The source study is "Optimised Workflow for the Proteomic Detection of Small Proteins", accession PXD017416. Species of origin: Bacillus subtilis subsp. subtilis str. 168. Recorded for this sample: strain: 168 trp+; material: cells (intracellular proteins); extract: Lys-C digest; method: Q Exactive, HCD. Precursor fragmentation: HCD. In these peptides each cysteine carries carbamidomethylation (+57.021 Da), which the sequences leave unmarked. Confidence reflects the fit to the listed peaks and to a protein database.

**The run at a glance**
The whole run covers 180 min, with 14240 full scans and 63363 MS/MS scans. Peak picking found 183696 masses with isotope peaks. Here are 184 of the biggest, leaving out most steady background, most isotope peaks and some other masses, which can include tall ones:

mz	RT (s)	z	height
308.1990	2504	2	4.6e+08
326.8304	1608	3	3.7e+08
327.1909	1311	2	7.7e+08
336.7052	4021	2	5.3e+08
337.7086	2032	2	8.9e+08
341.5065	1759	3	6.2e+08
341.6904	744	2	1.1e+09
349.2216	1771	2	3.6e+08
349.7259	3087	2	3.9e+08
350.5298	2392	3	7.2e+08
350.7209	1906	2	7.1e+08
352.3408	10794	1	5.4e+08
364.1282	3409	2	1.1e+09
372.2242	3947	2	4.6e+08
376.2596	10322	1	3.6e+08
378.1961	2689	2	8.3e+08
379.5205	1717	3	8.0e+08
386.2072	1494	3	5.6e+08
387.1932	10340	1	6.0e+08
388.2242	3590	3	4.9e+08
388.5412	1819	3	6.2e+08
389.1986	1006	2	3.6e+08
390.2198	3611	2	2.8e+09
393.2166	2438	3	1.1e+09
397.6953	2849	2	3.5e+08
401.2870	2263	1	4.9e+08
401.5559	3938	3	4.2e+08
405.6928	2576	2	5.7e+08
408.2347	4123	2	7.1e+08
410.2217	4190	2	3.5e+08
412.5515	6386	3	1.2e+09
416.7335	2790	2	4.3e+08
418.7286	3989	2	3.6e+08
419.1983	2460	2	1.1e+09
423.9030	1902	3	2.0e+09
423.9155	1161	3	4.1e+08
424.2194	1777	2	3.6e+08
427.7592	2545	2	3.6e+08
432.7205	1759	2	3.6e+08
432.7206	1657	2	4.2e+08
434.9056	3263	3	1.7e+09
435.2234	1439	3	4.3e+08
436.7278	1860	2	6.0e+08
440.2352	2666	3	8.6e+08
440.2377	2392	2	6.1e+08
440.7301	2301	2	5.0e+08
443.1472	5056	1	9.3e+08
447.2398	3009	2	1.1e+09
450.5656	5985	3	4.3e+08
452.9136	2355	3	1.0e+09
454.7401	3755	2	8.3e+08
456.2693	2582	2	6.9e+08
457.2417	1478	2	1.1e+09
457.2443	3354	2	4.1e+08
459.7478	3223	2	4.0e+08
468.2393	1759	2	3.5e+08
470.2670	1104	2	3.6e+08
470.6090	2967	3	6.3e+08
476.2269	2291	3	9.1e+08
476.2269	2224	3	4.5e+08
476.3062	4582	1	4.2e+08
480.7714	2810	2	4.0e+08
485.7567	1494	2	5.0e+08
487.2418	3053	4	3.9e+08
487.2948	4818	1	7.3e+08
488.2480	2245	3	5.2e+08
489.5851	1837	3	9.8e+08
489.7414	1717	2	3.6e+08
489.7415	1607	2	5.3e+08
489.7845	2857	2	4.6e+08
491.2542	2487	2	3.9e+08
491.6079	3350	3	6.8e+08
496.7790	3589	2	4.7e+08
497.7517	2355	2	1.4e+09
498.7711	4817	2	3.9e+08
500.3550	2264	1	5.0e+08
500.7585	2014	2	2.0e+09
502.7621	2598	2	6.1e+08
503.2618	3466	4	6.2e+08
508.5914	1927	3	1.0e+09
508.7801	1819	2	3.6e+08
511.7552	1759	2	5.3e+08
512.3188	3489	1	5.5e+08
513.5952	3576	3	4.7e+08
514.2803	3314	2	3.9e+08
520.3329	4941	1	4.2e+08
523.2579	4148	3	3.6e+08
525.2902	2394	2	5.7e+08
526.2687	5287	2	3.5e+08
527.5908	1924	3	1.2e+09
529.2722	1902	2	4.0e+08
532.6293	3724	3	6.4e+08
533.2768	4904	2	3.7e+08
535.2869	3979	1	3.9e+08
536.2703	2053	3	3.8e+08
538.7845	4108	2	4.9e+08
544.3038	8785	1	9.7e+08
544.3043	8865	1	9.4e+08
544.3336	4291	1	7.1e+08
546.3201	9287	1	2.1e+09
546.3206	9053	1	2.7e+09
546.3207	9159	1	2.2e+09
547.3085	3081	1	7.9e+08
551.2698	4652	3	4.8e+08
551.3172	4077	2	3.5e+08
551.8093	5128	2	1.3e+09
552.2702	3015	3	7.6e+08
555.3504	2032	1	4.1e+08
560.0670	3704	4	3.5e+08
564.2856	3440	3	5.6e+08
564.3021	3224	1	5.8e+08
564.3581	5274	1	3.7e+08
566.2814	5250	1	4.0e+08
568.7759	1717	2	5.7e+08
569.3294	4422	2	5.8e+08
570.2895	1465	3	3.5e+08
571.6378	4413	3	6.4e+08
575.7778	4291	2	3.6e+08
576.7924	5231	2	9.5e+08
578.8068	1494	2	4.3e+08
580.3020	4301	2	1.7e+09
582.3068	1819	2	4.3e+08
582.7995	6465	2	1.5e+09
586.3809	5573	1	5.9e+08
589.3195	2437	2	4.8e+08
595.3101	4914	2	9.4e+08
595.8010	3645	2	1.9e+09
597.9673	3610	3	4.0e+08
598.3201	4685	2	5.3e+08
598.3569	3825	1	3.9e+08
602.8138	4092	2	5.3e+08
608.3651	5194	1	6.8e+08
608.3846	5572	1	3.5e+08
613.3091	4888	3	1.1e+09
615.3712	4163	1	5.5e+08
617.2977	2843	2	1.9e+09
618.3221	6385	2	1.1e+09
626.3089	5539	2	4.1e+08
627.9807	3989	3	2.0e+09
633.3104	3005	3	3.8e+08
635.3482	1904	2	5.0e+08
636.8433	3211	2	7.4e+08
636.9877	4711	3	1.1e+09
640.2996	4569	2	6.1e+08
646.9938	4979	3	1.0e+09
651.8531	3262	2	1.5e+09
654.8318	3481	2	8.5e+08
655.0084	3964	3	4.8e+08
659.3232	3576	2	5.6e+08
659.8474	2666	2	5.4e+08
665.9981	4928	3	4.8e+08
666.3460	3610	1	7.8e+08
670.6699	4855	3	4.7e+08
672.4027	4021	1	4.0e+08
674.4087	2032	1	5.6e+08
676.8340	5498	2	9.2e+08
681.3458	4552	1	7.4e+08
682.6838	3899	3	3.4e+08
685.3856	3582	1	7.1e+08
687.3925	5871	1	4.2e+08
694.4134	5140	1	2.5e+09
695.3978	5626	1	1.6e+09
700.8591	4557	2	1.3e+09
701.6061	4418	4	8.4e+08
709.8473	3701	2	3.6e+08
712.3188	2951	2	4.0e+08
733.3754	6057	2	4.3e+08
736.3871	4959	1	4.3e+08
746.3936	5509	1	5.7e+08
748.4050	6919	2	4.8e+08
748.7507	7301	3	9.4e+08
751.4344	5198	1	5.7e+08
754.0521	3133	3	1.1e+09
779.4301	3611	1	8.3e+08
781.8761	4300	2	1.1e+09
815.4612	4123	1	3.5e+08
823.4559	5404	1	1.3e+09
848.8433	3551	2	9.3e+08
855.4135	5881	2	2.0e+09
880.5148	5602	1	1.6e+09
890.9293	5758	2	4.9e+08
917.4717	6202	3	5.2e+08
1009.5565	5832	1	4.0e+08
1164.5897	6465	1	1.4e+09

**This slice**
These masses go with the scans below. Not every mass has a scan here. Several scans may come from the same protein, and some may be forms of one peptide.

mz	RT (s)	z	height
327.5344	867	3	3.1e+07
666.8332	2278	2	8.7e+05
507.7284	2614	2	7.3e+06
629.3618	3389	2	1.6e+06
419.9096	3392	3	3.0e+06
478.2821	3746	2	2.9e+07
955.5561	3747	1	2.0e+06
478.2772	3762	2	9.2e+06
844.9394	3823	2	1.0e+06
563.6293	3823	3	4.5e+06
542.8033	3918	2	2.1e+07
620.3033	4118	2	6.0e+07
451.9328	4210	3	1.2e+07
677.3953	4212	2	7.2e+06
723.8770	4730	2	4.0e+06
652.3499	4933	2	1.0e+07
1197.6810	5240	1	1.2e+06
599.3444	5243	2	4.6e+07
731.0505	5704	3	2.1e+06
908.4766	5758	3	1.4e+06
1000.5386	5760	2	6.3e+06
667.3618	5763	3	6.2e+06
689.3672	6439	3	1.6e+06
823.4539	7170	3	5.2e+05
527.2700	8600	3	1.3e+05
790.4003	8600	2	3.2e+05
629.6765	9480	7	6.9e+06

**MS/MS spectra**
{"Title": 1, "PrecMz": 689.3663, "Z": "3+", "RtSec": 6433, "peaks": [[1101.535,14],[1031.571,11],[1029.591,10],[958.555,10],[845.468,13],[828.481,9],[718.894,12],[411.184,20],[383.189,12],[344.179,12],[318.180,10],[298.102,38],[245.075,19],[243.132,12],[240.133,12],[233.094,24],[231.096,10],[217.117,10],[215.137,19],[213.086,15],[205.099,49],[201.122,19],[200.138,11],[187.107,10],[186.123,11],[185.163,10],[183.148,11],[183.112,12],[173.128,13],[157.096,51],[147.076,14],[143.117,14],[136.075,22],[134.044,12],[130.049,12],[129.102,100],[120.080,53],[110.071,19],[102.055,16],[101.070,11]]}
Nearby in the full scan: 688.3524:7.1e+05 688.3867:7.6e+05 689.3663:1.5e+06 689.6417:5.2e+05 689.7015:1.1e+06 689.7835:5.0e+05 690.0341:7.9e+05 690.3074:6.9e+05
Explained peaks:
101.070 → imm Q
102.055 → imm E
120.080 → imm F
129.102 → y1-H2O
205.099 → a2
233.094 → b2
318.180 → a3
845.468 → y7
958.555 → y8
1029.591 → y9
Plausible peptides:
1. TMLGFVTTDAAIEEKALQK | 0.60
2. none of these | 0.40
From: Arginine biosynthesis bifunctional protein ArgJ (argJ, P36843), if the peptide is right

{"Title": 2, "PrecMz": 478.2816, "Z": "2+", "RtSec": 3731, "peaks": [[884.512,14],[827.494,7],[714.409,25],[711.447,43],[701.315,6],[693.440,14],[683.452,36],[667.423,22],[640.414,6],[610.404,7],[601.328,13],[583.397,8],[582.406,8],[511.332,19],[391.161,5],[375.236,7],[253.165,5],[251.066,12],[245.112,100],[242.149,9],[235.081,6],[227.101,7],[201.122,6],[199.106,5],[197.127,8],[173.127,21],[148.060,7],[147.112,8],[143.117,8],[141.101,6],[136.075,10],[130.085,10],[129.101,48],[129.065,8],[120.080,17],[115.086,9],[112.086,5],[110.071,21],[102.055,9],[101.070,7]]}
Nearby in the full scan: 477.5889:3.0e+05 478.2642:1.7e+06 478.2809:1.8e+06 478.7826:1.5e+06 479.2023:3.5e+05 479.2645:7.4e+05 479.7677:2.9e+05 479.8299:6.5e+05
Explained peaks:
101.070 → a2
102.055 → imm E
112.086 → imm R-NH3
129.065 → b2
148.060 → y1
173.127 → int(VT-CO)
199.106 → int(TP)
201.122 → int(VT)
227.101 → y2-H2O
242.149 → b3
245.112 → y2
511.332 → b5
582.406 → a6
601.328 → y5
610.404 → b6
683.452 → a7
693.440 → b7-H2O
711.447 → b7
714.409 → y6
827.494 → y7
884.512 → y8
Plausible peptides:
1. AGLIRVTPE | 0.99
From: Protein YukE (yukE, C0SP85)

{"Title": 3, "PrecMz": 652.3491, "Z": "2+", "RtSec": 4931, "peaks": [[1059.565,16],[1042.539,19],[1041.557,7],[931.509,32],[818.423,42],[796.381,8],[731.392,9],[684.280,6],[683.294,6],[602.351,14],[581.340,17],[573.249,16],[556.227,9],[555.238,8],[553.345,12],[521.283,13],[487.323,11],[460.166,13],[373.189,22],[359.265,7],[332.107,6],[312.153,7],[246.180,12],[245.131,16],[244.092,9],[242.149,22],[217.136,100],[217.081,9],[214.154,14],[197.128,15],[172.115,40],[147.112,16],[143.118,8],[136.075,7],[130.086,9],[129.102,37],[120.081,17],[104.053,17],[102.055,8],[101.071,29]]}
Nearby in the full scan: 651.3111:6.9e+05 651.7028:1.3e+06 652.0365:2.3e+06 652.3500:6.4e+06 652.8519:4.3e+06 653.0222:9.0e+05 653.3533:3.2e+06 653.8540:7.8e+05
Explained peaks:
101.071 → imm Q
102.055 → imm E
104.053 → imm M
129.102 → y1-H2O
130.086 → y1-NH3
147.112 → y1
214.154 → int(IQ-CO)
217.081 → int(SE)
217.136 → a2
242.149 → int(IQ)
244.092 → int(DQ)
245.131 → b2
246.180 → y2
332.107 → int(SED)
359.265 → y3
373.189 → b3
460.166 → int(SEDQ)
487.323 → y4
521.283 → y9-H2O^2
602.351 → y5
731.392 → y6
818.423 → y7
931.509 → y8
1041.557 → y9-H2O
1042.539 → y9-NH3
1059.565 → y9
Plausible peptides:
1. MIQLSEDQIVK | 0.99
From: Arginine biosynthesis bifunctional protein ArgJ (argJ, P36843)

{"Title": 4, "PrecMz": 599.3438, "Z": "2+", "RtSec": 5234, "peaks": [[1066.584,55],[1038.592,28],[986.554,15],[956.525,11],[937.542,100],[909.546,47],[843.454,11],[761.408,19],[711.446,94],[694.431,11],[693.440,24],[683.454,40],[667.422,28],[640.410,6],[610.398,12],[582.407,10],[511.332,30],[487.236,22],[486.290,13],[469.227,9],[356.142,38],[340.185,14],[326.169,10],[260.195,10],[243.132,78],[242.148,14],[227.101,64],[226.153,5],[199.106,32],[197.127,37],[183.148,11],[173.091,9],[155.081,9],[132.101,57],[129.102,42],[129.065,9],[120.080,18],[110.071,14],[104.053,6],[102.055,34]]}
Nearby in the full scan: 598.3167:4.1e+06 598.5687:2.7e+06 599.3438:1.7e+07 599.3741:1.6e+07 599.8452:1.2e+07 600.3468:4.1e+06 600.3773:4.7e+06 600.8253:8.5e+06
Compared with scan 2, this peptide measures about 242.12 Da heavier. Recurring here: scan 2's b2, b3, b5, b6 and b7. Moved by the same mass: scan 2's y2 to 487.236 (y4 here), y5 to 843.454 (y7 here).
Explained peaks:
102.055 → imm E
129.065 → b2
132.101 → y1
199.106 → int(TP)
227.101 → int(PE)
242.148 → b3
243.132 → y2-H2O
356.142 → int(PEE)
469.227 → y4-H2O
487.236 → y4
511.332 → b5
582.407 → a6
610.398 → b6
683.454 → a7
693.440 → b7-H2O
711.446 → b7
843.454 → y7
909.546 → a9
937.542 → b9
1038.592 → a10
1066.584 → b10
Plausible peptides:
1. AGLIRVTPEEL | 0.99
From: Protein YukE (yukE, C0SP85)

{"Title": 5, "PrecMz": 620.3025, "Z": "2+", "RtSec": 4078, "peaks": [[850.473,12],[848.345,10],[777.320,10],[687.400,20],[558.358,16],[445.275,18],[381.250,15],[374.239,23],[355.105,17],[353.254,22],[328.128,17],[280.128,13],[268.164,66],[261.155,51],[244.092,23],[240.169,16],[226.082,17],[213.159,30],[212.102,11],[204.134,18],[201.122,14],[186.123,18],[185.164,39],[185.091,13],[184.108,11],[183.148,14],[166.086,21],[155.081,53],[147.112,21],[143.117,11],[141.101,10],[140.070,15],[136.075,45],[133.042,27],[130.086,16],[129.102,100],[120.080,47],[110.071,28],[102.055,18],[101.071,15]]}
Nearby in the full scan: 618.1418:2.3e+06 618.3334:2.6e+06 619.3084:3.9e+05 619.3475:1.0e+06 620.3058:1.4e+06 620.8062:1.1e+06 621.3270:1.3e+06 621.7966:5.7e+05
Explained peaks:
101.071 → a1
102.055 → imm E
129.102 → y1-H2O
130.086 → y1-NH3
133.042 → imm C(cam)
136.075 → imm Y
147.112 → y1
186.123 → y2-H2O
204.134 → y2
212.102 → b2-H2O
261.155 → y3
374.239 → y4
445.275 → y5
558.358 → y6
687.400 → y7
777.320 → b6-H2O
Plausible peptides:
1. QTCYELAIGGK | 0.99
From: Arginine biosynthesis bifunctional protein ArgJ (argJ, P36843)

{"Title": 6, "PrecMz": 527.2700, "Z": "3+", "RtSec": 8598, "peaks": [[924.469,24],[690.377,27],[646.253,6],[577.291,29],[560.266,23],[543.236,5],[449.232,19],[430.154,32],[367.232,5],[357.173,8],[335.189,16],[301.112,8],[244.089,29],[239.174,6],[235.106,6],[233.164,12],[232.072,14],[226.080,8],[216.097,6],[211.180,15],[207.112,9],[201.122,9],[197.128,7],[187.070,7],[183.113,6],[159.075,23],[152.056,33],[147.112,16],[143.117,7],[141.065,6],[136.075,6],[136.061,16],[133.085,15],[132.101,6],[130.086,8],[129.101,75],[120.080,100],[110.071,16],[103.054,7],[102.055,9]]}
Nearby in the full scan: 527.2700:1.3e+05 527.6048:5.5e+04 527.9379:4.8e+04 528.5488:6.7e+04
Explained peaks:
102.055 → imm E
120.080 → imm F
129.101 → y1-H2O
130.086 → y1-NH3
147.112 → y1
159.075 → a2
183.113 → int(IS-H2O)
187.070 → b2
201.122 → int(IS)
207.112 → int(SF-CO)
216.097 → int(NE-CO)
226.080 → int(NE-H2O)
235.106 → int(SF)
244.089 → int(NE)
301.112 → b3
335.189 → y3
357.173 → int(NEI)
430.154 → b4
449.232 → y4
543.236 → b5
560.266 → y5-NH3
577.291 → y5
690.377 → y6
924.469 → y8
Plausible peptides:
1. DANEIISFIQNSTK | 0.99
From: 2,3,4,5-tetrahydropyridine-2,6-dicarboxylate N-acetyltransferase (dapH, O34981)

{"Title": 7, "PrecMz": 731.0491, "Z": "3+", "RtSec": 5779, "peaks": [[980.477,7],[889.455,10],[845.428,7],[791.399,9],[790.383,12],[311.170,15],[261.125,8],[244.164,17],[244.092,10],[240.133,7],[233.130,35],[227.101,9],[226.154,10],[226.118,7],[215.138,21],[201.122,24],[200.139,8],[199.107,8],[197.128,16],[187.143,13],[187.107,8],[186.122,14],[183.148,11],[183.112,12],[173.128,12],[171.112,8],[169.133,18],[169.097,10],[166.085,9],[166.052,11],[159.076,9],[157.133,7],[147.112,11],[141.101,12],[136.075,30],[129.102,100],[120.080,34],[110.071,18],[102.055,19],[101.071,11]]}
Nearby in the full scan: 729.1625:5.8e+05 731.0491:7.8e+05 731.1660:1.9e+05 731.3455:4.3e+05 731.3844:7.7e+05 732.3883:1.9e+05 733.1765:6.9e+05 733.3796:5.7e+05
Explained peaks:
101.071 → imm Q
102.055 → imm E
129.102 → y1-H2O
147.112 → y1
197.128 → b2-CH4SO
226.154 → y2-H2O
233.130 → a2
244.164 → y2
261.125 → b2
790.383 → y8
889.455 → y9
Plausible peptides:
1. M[+15.9949]IQLSEDQIVKVTGDVSSPK as its M+1 isotope | 0.90
From: Arginine biosynthesis bifunctional protein ArgJ (argJ, P36843)

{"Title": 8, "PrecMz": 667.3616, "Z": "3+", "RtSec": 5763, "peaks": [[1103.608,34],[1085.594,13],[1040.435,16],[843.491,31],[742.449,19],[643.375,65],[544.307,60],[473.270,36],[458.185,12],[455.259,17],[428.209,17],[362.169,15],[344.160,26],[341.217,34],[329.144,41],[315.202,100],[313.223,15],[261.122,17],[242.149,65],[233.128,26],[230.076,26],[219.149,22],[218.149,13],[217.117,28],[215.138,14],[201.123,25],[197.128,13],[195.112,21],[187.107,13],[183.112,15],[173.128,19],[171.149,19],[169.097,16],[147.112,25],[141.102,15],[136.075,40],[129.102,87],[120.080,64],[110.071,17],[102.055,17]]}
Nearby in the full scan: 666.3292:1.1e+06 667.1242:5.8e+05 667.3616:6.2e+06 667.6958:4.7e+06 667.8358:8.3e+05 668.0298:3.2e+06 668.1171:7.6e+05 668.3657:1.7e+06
Explained peaks:
102.055 → imm E
129.102 → y1-H2O
136.075 → imm Y
141.102 → int(PA-CO)
147.112 → y1
169.097 → int(PA)
201.123 → y2-NH3
218.149 → y2
230.076 → int(ND)
233.128 → int(PY-CO)
242.149 → b3
261.122 → int(PY)
313.223 → a4
315.202 → y3
329.144 → int(VND)
341.217 → b4
344.160 → int(PYT-H2O)
362.169 → int(PYT)
428.209 → int(VVND)
455.259 → y5-H2O
458.185 → int(NDVE)
473.270 → y5
544.307 → y6
643.375 → y7
742.449 → y8
843.491 → y9
1085.594 → y11-H2O
1103.608 → y11
Plausible peptides:
1. GAIVVNDVEPYTVVAGTPAK | 0.99
From: 2,3,4,5-tetrahydropyridine-2,6-dicarboxylate N-acetyltransferase (dapH, O34981)

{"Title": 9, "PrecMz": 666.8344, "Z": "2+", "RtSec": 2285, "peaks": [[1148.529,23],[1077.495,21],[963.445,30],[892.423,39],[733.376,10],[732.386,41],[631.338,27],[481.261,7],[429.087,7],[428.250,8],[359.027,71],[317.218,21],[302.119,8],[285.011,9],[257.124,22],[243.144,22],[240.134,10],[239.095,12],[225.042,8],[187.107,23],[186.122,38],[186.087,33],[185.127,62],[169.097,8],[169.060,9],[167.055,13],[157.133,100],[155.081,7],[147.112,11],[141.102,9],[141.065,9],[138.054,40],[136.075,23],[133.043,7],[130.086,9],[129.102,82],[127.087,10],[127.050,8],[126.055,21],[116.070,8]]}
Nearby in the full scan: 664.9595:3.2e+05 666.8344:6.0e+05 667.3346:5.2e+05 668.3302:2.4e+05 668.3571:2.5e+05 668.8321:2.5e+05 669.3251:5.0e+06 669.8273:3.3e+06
Explained peaks:
129.102 → y1-H2O
130.086 → y1-NH3
133.043 → imm C(cam)
147.112 → y1
157.133 → a2
185.127 → b2
186.087 → int(AN)
257.124 → int(ANA)
317.218 → y3
428.250 → y4-NH3
631.338 → y6
732.386 → y7
892.423 → y8
963.445 → y9
1077.495 → y10
1148.529 → y11
Plausible peptides:
1. AIANACTGEQGLK | 0.99
From: Arginine biosynthesis bifunctional protein ArgJ (argJ, P36843)

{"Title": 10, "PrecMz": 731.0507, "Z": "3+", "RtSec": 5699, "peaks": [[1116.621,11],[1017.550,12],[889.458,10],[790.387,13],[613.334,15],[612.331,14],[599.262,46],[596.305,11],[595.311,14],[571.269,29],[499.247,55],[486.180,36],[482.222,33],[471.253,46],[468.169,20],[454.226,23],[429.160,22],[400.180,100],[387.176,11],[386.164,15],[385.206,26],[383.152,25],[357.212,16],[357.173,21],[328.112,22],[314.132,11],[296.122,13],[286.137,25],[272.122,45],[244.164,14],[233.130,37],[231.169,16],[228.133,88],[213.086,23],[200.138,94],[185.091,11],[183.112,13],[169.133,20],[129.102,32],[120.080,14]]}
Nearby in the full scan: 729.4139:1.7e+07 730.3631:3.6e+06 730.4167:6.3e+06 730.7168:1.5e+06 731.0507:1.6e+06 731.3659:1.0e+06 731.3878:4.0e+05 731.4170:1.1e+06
Explained peaks:
129.102 → y1-H2O
233.130 → a2
244.164 → y2
790.387 → y8
889.458 → y9
1017.550 → y10
1116.621 → y11
Plausible peptides:
1. M[+15.9949]IQLSEDQIVKVTGDVSSPK as its M+1 isotope | 0.90
From: Arginine biosynthesis bifunctional protein ArgJ (argJ, P36843)

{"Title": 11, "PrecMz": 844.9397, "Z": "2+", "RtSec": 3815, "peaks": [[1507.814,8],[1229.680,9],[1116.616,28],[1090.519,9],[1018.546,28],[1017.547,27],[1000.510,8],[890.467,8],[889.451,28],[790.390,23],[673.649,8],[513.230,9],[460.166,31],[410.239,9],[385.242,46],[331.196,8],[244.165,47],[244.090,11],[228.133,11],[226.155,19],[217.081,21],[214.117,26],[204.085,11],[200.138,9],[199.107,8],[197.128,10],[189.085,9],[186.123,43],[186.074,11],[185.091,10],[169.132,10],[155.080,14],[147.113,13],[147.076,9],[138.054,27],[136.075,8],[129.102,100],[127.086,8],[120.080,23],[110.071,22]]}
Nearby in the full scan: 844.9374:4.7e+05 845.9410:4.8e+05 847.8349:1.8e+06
Explained peaks:
129.102 → y1-H2O
147.113 → y1
189.085 → a2
217.081 → b2
226.155 → y2-H2O
244.165 → y2
331.196 → y3
460.166 → b4
790.390 → y8
889.451 → y9
1000.510 → b9
1017.547 → y10
1018.546 → y10 isotope
1116.616 → y11
Plausible peptides:
1. SEDQIVKVTGDVSSPK | 0.99
From: Arginine biosynthesis bifunctional protein ArgJ (argJ, P36843)

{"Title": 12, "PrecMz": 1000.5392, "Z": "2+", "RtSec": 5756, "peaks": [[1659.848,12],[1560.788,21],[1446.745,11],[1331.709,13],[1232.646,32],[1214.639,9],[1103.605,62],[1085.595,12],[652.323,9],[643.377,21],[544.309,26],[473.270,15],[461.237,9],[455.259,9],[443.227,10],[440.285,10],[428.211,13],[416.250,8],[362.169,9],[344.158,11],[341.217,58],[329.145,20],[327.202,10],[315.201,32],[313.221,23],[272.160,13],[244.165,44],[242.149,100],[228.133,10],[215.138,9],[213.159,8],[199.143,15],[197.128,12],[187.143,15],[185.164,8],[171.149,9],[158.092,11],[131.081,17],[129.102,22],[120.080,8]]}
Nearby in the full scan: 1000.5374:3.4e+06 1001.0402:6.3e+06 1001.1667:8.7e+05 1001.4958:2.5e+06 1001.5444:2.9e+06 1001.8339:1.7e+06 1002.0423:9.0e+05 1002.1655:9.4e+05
The same neutral mass as scan 8, in a different charge state and at about the same time. The peaks in common include scan 8's b3, b4, y3, y5, y6, y7 and y11.
Explained peaks:
129.102 → y1-H2O
171.149 → int(VV-CO)
185.164 → int(IV-CO)
199.143 → int(VV)
213.159 → int(IV)
228.133 → int(VAG)
242.149 → b3
313.221 → a4
315.201 → y3
327.202 → int(VVAG)
329.145 → int(VND)
341.217 → b4
344.158 → int(PYT-H2O)
362.169 → int(PYT)
416.250 → y4
428.211 → int(VVND)
440.285 → b5
455.259 → y5-H2O
461.237 → int(PYTV)
473.270 → y5
544.309 → y6
643.377 → y7
652.323 → b7-NH3
1085.595 → y11-H2O
1103.605 → y11
1214.639 → y12-H2O
1232.646 → y12
1331.709 → y13
1446.745 → y14
1560.788 → y15
1659.848 → y16
Plausible peptides:
1. GAIVVNDVEPYTVVAGTPAK | 0.98
From: 2,3,4,5-tetrahydropyridine-2,6-dicarboxylate N-acetyltransferase (dapH, O34981)

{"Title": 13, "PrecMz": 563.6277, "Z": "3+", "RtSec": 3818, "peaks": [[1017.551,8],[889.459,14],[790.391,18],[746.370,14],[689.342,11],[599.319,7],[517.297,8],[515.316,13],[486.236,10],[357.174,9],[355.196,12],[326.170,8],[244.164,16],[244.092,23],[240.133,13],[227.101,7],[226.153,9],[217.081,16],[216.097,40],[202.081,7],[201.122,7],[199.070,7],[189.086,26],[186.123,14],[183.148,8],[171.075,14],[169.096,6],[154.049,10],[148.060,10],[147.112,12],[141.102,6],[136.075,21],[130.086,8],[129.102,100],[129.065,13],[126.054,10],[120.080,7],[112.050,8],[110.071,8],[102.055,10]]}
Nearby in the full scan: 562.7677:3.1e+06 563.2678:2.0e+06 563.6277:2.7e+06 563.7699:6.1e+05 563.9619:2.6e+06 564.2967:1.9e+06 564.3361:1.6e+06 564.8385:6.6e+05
Same neutral mass as scan 11, in a different charge state and at about the same time. Shared peaks include that scan's b2, y1, y2, y8, y9 and y10.
Explained peaks:
102.055 → imm E
129.102 → y1-H2O
130.086 → y1-NH3
147.112 → y1
189.086 → a2
199.070 → b2-H2O
217.081 → b2
226.153 → y2-H2O
244.164 → y2
357.174 → int(DQI)
517.297 → y5
689.342 → y7
790.391 → y8
889.459 → y9
1017.551 → y10
Plausible peptides:
1. SEDQIVKVTGDVSSPK | 0.99
From: Arginine biosynthesis bifunctional protein ArgJ (argJ, P36843)

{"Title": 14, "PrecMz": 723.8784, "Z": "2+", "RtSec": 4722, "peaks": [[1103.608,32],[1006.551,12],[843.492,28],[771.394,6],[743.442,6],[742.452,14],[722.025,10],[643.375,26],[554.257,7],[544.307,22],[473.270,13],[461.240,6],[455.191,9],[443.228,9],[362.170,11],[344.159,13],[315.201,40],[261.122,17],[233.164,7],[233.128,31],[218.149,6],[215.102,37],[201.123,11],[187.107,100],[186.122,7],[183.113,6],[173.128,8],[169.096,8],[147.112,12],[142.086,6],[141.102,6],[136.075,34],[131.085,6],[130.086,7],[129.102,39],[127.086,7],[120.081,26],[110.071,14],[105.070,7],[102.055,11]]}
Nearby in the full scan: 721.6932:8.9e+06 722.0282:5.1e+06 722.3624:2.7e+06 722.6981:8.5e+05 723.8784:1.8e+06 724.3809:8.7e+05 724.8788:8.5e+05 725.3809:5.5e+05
Against scan 8, this peptide measures about 553.32 Da lighter. The peaks in common include scan 8's y1, y2, y3, y5, y6, y7, y9 and y11.
Explained peaks:
102.055 → imm E
129.102 → y1-H2O
130.086 → y1-NH3
136.075 → imm Y
141.102 → int(PA-CO)
147.112 → y1
169.096 → int(PA)
187.107 → a2
201.123 → y2-NH3
215.102 → b2
218.149 → y2
233.128 → int(PY-CO)
261.122 → int(PY)
315.201 → y3
344.159 → int(PYT-H2O)
362.170 → int(PYT)
461.240 → int(PYTV)
473.270 → y5
544.307 → y6
643.375 → y7
843.492 → y9
1006.551 → y10
1103.608 → y11
Plausible peptides:
1. DVEPYTVVAGTPAK | 0.99
From: 2,3,4,5-tetrahydropyridine-2,6-dicarboxylate N-acetyltransferase (dapH, O34981)

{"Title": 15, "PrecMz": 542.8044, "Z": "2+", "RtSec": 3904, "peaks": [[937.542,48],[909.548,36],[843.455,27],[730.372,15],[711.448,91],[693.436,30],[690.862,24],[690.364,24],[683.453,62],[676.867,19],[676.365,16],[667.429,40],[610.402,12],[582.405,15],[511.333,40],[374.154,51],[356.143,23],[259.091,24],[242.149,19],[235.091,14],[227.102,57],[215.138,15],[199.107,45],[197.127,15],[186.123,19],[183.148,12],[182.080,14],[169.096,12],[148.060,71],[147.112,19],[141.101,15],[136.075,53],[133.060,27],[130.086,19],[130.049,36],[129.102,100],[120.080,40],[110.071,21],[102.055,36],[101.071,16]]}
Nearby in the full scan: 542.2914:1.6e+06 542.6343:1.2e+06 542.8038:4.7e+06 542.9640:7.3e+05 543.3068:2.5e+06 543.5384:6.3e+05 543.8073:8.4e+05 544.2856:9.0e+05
Relative to scan 4, this peptide measures about 113.08 Da lighter. Shared peaks include that scan's b3, b5, b6, b7 and b9. Shifted by that mass: scan 4's y4 to 374.154 (y3 here), y7 to 730.372 (y6 here).
Explained peaks:
101.071 → a2
102.055 → imm E
130.049 → y1-H2O
148.060 → y1
242.149 → b3
259.091 → y2-H2O
356.143 → y3-H2O
374.154 → y3
511.333 → b5
582.405 → a6
610.402 → b6
683.453 → a7
693.436 → b7-H2O
711.448 → b7
730.372 → y6
843.455 → y7
909.548 → a9
937.542 → b9
Plausible peptides:
1. AGLIRVTPEE | 0.99
From: Protein YukE (yukE, C0SP85)

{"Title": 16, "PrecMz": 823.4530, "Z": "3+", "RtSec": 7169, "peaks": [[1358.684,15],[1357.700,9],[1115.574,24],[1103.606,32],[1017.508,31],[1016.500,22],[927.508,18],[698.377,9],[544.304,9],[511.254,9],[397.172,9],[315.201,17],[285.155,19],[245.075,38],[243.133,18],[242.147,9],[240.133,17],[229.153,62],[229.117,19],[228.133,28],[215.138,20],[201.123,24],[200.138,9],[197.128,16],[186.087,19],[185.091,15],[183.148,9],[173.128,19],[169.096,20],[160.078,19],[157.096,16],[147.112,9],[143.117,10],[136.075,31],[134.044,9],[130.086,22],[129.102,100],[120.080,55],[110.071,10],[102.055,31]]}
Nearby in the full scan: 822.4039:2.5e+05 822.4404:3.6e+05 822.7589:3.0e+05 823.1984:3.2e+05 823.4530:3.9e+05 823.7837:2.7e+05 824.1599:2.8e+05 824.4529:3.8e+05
Relative to scan 12, the neutral mass is about 468.27 Da heavier. Shared peaks include scan 12's y3, y6 and y11.
Explained peaks:
102.055 → imm E
129.102 → y1-H2O
130.086 → y1-NH3
136.075 → imm Y
147.112 → y1
200.138 → a3
201.123 → y2-NH3
228.133 → b3
242.147 → int(VAA)
315.201 → y3
544.304 → y6
927.508 → y18-H2O^2
1103.606 → y11
Plausible peptides:
1. GAVVAAGAIVVNDVEPYTVVAGTPAK | 0.60
2. none of these | 0.40
From: 2,3,4,5-tetrahydropyridine-2,6-dicarboxylate N-acetyltransferase (dapH, O34981), if the peptide is right

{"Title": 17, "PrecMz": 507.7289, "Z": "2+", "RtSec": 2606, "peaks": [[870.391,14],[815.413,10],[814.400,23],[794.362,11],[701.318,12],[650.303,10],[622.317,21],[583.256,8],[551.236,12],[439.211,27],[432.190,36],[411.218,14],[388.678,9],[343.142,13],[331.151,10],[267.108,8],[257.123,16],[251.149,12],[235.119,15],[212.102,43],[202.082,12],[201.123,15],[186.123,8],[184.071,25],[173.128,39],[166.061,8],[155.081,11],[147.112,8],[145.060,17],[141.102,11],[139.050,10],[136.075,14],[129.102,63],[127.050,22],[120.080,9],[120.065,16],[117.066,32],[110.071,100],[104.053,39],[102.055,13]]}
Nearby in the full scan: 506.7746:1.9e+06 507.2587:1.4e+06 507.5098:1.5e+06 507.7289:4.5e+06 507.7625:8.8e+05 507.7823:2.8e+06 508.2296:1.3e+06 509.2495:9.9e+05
Explained peaks:
104.053 → imm M
110.071 → imm H
117.066 → a2
127.050 → b2-H2O
145.060 → b2
184.071 → b3-H2O
202.082 → b3
212.102 → int(PN)
235.119 → int(HP)
251.149 → int(IH)
343.142 → int(PNM)
388.678 → b8-H2O^2
432.190 → y4
439.211 → int(GMIH)
794.362 → b8
870.391 → y8
Plausible peptides:
1. GSGMIHPNMA | 0.70
2. none of these | 0.30
From: Arginine biosynthesis bifunctional protein ArgJ (argJ, P36843), if the peptide is right

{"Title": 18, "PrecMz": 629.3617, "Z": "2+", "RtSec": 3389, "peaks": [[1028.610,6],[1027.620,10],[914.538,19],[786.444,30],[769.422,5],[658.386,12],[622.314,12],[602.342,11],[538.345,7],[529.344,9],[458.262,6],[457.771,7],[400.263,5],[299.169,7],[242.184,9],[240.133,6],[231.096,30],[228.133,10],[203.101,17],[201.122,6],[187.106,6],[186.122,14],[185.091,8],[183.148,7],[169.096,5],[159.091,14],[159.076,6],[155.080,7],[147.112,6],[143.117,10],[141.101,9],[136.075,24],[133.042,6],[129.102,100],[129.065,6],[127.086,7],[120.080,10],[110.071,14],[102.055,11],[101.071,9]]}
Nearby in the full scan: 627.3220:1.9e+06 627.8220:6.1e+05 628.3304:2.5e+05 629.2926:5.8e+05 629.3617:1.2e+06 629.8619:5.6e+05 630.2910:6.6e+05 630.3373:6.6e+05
Explained peaks:
101.071 → imm Q
102.055 → imm E
203.101 → a2
231.096 → b2
457.771 → y7^2
529.344 → y4
658.386 → y5
769.422 → y6-NH3
786.444 → y6
914.538 → y7
1027.620 → y8
Plausible peptides:
1. TEIKQELRQL | 0.99
From: 2,3,4,5-tetrahydropyridine-2,6-dicarboxylate N-acetyltransferase (dapH, O34981)

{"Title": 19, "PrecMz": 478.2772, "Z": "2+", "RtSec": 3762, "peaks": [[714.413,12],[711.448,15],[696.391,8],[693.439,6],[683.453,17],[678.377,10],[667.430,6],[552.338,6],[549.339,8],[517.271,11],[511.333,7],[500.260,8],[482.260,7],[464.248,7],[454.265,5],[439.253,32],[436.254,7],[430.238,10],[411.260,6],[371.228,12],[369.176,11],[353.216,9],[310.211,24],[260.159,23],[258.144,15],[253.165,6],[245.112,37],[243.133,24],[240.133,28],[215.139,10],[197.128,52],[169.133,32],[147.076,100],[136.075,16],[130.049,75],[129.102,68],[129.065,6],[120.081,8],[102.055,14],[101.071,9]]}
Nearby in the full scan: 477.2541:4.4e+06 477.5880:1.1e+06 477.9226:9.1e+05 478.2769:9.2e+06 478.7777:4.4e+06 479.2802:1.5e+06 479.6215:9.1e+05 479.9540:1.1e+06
The same precursor as scan 2. Shared peaks include scan 2's b2, b5, b7, y2 and y6.
Explained peaks:
101.071 → a2
102.055 → imm E
129.065 → b2
130.049 → y1-H2O
245.112 → y2
511.333 → b5
683.453 → a7
693.439 → b7-H2O
711.448 → b7
714.413 → y6
Plausible peptides:
1. AGLIRVTPE | 0.90
From: Protein YukE (yukE, C0SP85)

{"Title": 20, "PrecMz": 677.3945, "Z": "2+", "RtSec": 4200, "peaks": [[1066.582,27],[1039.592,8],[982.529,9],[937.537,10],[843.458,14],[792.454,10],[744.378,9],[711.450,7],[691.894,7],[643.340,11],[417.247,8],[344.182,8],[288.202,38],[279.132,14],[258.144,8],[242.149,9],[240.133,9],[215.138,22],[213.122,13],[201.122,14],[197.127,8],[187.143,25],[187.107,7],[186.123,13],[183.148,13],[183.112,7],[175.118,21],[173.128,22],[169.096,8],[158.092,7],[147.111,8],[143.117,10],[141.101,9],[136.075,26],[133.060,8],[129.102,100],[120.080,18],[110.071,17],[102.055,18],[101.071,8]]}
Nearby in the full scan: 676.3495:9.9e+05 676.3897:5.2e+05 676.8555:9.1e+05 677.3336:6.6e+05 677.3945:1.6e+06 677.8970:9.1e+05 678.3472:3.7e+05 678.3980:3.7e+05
Compared with scan 4, this peptide measures about 156.10 Da heavier. The peaks in common include scan 4's b3, b7, b9 and b10. Shifted by that mass: that scan's y1 to 288.202 (y2 here), y4 to 643.340 (y5 here).
Explained peaks:
101.071 → a2
102.055 → imm E
158.092 → y1-NH3
175.118 → y1
242.149 → b3
288.202 → y2
417.247 → y3
643.340 → y5
711.450 → b7
744.378 → y6
843.458 → y7
937.537 → b9
982.529 → y8-NH3
1066.582 → b10
Plausible peptides:
1. AGLIRVTPEELR | 0.99
From: Protein YukE (yukE, C0SP85)

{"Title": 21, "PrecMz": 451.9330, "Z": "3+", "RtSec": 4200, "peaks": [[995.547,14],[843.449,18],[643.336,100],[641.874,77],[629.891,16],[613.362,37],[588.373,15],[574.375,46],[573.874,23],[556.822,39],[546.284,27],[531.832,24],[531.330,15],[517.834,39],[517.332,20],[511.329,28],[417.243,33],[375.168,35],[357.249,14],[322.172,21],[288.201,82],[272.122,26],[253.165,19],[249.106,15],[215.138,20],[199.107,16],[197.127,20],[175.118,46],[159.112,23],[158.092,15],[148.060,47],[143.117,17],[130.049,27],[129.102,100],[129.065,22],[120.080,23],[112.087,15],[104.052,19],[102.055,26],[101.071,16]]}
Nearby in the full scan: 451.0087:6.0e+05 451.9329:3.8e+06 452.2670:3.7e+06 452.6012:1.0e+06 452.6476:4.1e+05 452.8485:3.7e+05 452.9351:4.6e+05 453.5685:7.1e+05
Same neutral mass as scan 20, at another charge and at about the same time. Recurring here: scan 20's y1, y2, y3, y5 and y7.
Explained peaks:
101.071 → a2
102.055 → imm E
112.087 → imm R-NH3
129.065 → b2
158.092 → y1-NH3
175.118 → y1
199.107 → int(TP)
288.201 → y2
322.172 → y5^2
417.243 → y3
511.329 → b5
546.284 → y4
556.822 → y9^2
613.362 → y10^2
641.874 → y11^2
643.336 → y5
843.449 → y7
Plausible peptides:
1. AGLIRVTPEELR | 0.99
From: Protein YukE (yukE, C0SP85)

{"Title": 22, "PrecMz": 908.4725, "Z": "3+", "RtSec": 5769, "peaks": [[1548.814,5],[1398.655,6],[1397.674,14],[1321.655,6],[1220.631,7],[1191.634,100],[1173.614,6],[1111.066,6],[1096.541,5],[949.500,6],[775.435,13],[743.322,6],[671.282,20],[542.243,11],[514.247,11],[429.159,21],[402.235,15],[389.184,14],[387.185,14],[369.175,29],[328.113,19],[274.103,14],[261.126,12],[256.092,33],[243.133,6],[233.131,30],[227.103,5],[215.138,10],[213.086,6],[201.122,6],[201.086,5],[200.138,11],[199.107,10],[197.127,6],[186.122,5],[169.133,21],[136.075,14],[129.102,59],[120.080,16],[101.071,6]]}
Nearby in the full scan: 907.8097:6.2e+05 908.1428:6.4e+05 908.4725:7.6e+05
Explained peaks:
101.071 → imm Q
120.080 → imm F
129.102 → y1-H2O
197.127 → b2-CH4SO
200.138 → y2-H2O
201.122 → y2-NH3
233.131 → a2
261.126 → b2
389.184 → b3
775.435 → y7
949.500 → y9
1111.066 → y21^2
1220.631 → y12
1321.655 → y13
1548.814 → y15
Plausible peptides:
1. M[+15.9949]IQLSEDQ[+0.9840]IVKVTGDVSSPKGFQAK as its M+1 isotope | 0.85
2. none of these | 0.15
From: Arginine biosynthesis bifunctional protein ArgJ (argJ, P36843)

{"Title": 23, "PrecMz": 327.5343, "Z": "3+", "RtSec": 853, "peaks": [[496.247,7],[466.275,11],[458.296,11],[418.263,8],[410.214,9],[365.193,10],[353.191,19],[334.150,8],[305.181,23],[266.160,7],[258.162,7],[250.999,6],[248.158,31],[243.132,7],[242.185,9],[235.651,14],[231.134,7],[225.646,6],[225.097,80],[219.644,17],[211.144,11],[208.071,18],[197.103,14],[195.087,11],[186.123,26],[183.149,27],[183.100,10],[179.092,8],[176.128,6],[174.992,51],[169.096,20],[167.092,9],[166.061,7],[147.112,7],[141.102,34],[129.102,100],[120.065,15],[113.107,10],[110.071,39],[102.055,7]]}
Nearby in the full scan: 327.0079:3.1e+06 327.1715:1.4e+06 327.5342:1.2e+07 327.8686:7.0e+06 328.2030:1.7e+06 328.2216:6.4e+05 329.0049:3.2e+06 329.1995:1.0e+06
Explained peaks:
110.071 → imm H
129.102 → y1-H2O
147.112 → y1
242.185 → y2-H2O
258.162 → y5^2
458.296 → y4
466.275 → b4
Plausible peptides:
1. SLKHGPTLK | 0.50
2. none of these | 0.50
From: Arginine biosynthesis bifunctional protein ArgJ (argJ, P36843), if the peptide is right

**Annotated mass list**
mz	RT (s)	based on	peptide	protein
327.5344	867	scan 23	SLKHGPTLK (uncertain)	argJ, if the peptide is right
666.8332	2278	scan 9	AIANACTGEQGLK	argJ
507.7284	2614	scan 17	GSGMIHPNMA (uncertain)	argJ, if the peptide is right
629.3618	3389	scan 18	TEIKQELRQL	dapH
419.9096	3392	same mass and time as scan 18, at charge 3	TEIKQELRQL	dapH
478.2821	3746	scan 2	AGLIRVTPE	yukE
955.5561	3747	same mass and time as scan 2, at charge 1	AGLIRVTPE	yukE
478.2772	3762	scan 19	AGLIRVTPE	yukE
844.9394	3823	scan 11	SEDQIVKVTGDVSSPK	argJ
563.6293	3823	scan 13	SEDQIVKVTGDVSSPK	argJ
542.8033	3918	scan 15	AGLIRVTPEE	yukE
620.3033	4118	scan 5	QTCYELAIGGK	argJ
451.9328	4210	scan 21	AGLIRVTPEELR	yukE
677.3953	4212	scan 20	AGLIRVTPEELR	yukE
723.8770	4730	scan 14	DVEPYTVVAGTPAK	dapH
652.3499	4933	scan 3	MIQLSEDQIVK	argJ
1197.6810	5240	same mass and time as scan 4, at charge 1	AGLIRVTPEEL	yukE
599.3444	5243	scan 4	AGLIRVTPEEL	yukE
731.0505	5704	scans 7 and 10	M[+15.9949]IQLSEDQIVKVTGDVSSPK as its M+1 isotope	argJ
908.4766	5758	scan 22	M[+15.9949]IQLSEDQ[+0.9840]IVKVTGDVSSPKGFQAK as its M+1 isotope	argJ
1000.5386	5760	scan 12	GAIVVNDVEPYTVVAGTPAK	dapH
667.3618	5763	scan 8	GAIVVNDVEPYTVVAGTPAK	dapH
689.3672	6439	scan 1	TMLGFVTTDAAIEEKALQK (uncertain)	argJ, if the peptide is right
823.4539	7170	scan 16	GAVVAAGAIVVNDVEPYTVVAGTPAK (uncertain)	dapH, if the peptide is right
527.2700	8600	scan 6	DANEIISFIQNSTK	dapH
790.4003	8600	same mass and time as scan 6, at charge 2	DANEIISFIQNSTK	dapH
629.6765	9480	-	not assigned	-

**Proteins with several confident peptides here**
- Scans 2, 4, 15, 19, 20 and 21: 4 peptides of Protein YukE (yukE, C0SP85). These scans cover residues 2-13 of its 97 residues.
- Scans 3, 5, 7, 9, 10, 11, 13 and 22: 6 peptides of Arginine biosynthesis bifunctional protein ArgJ (argJ, P36843). These scans cover residues 1-25, 84-96 and 163-173 of its 406 residues. Scans 1, 17 and 23 may belong here too.
- Scans 6, 8, 12, 14 and 18: 4 peptides of 2,3,4,5-tetrahydropyridine-2,6-dicarboxylate N-acetyltransferase (dapH, O34981). These scans cover residues 5-18, 195-214 and 227-236 of its 236 residues. Scan 16 may belong here too.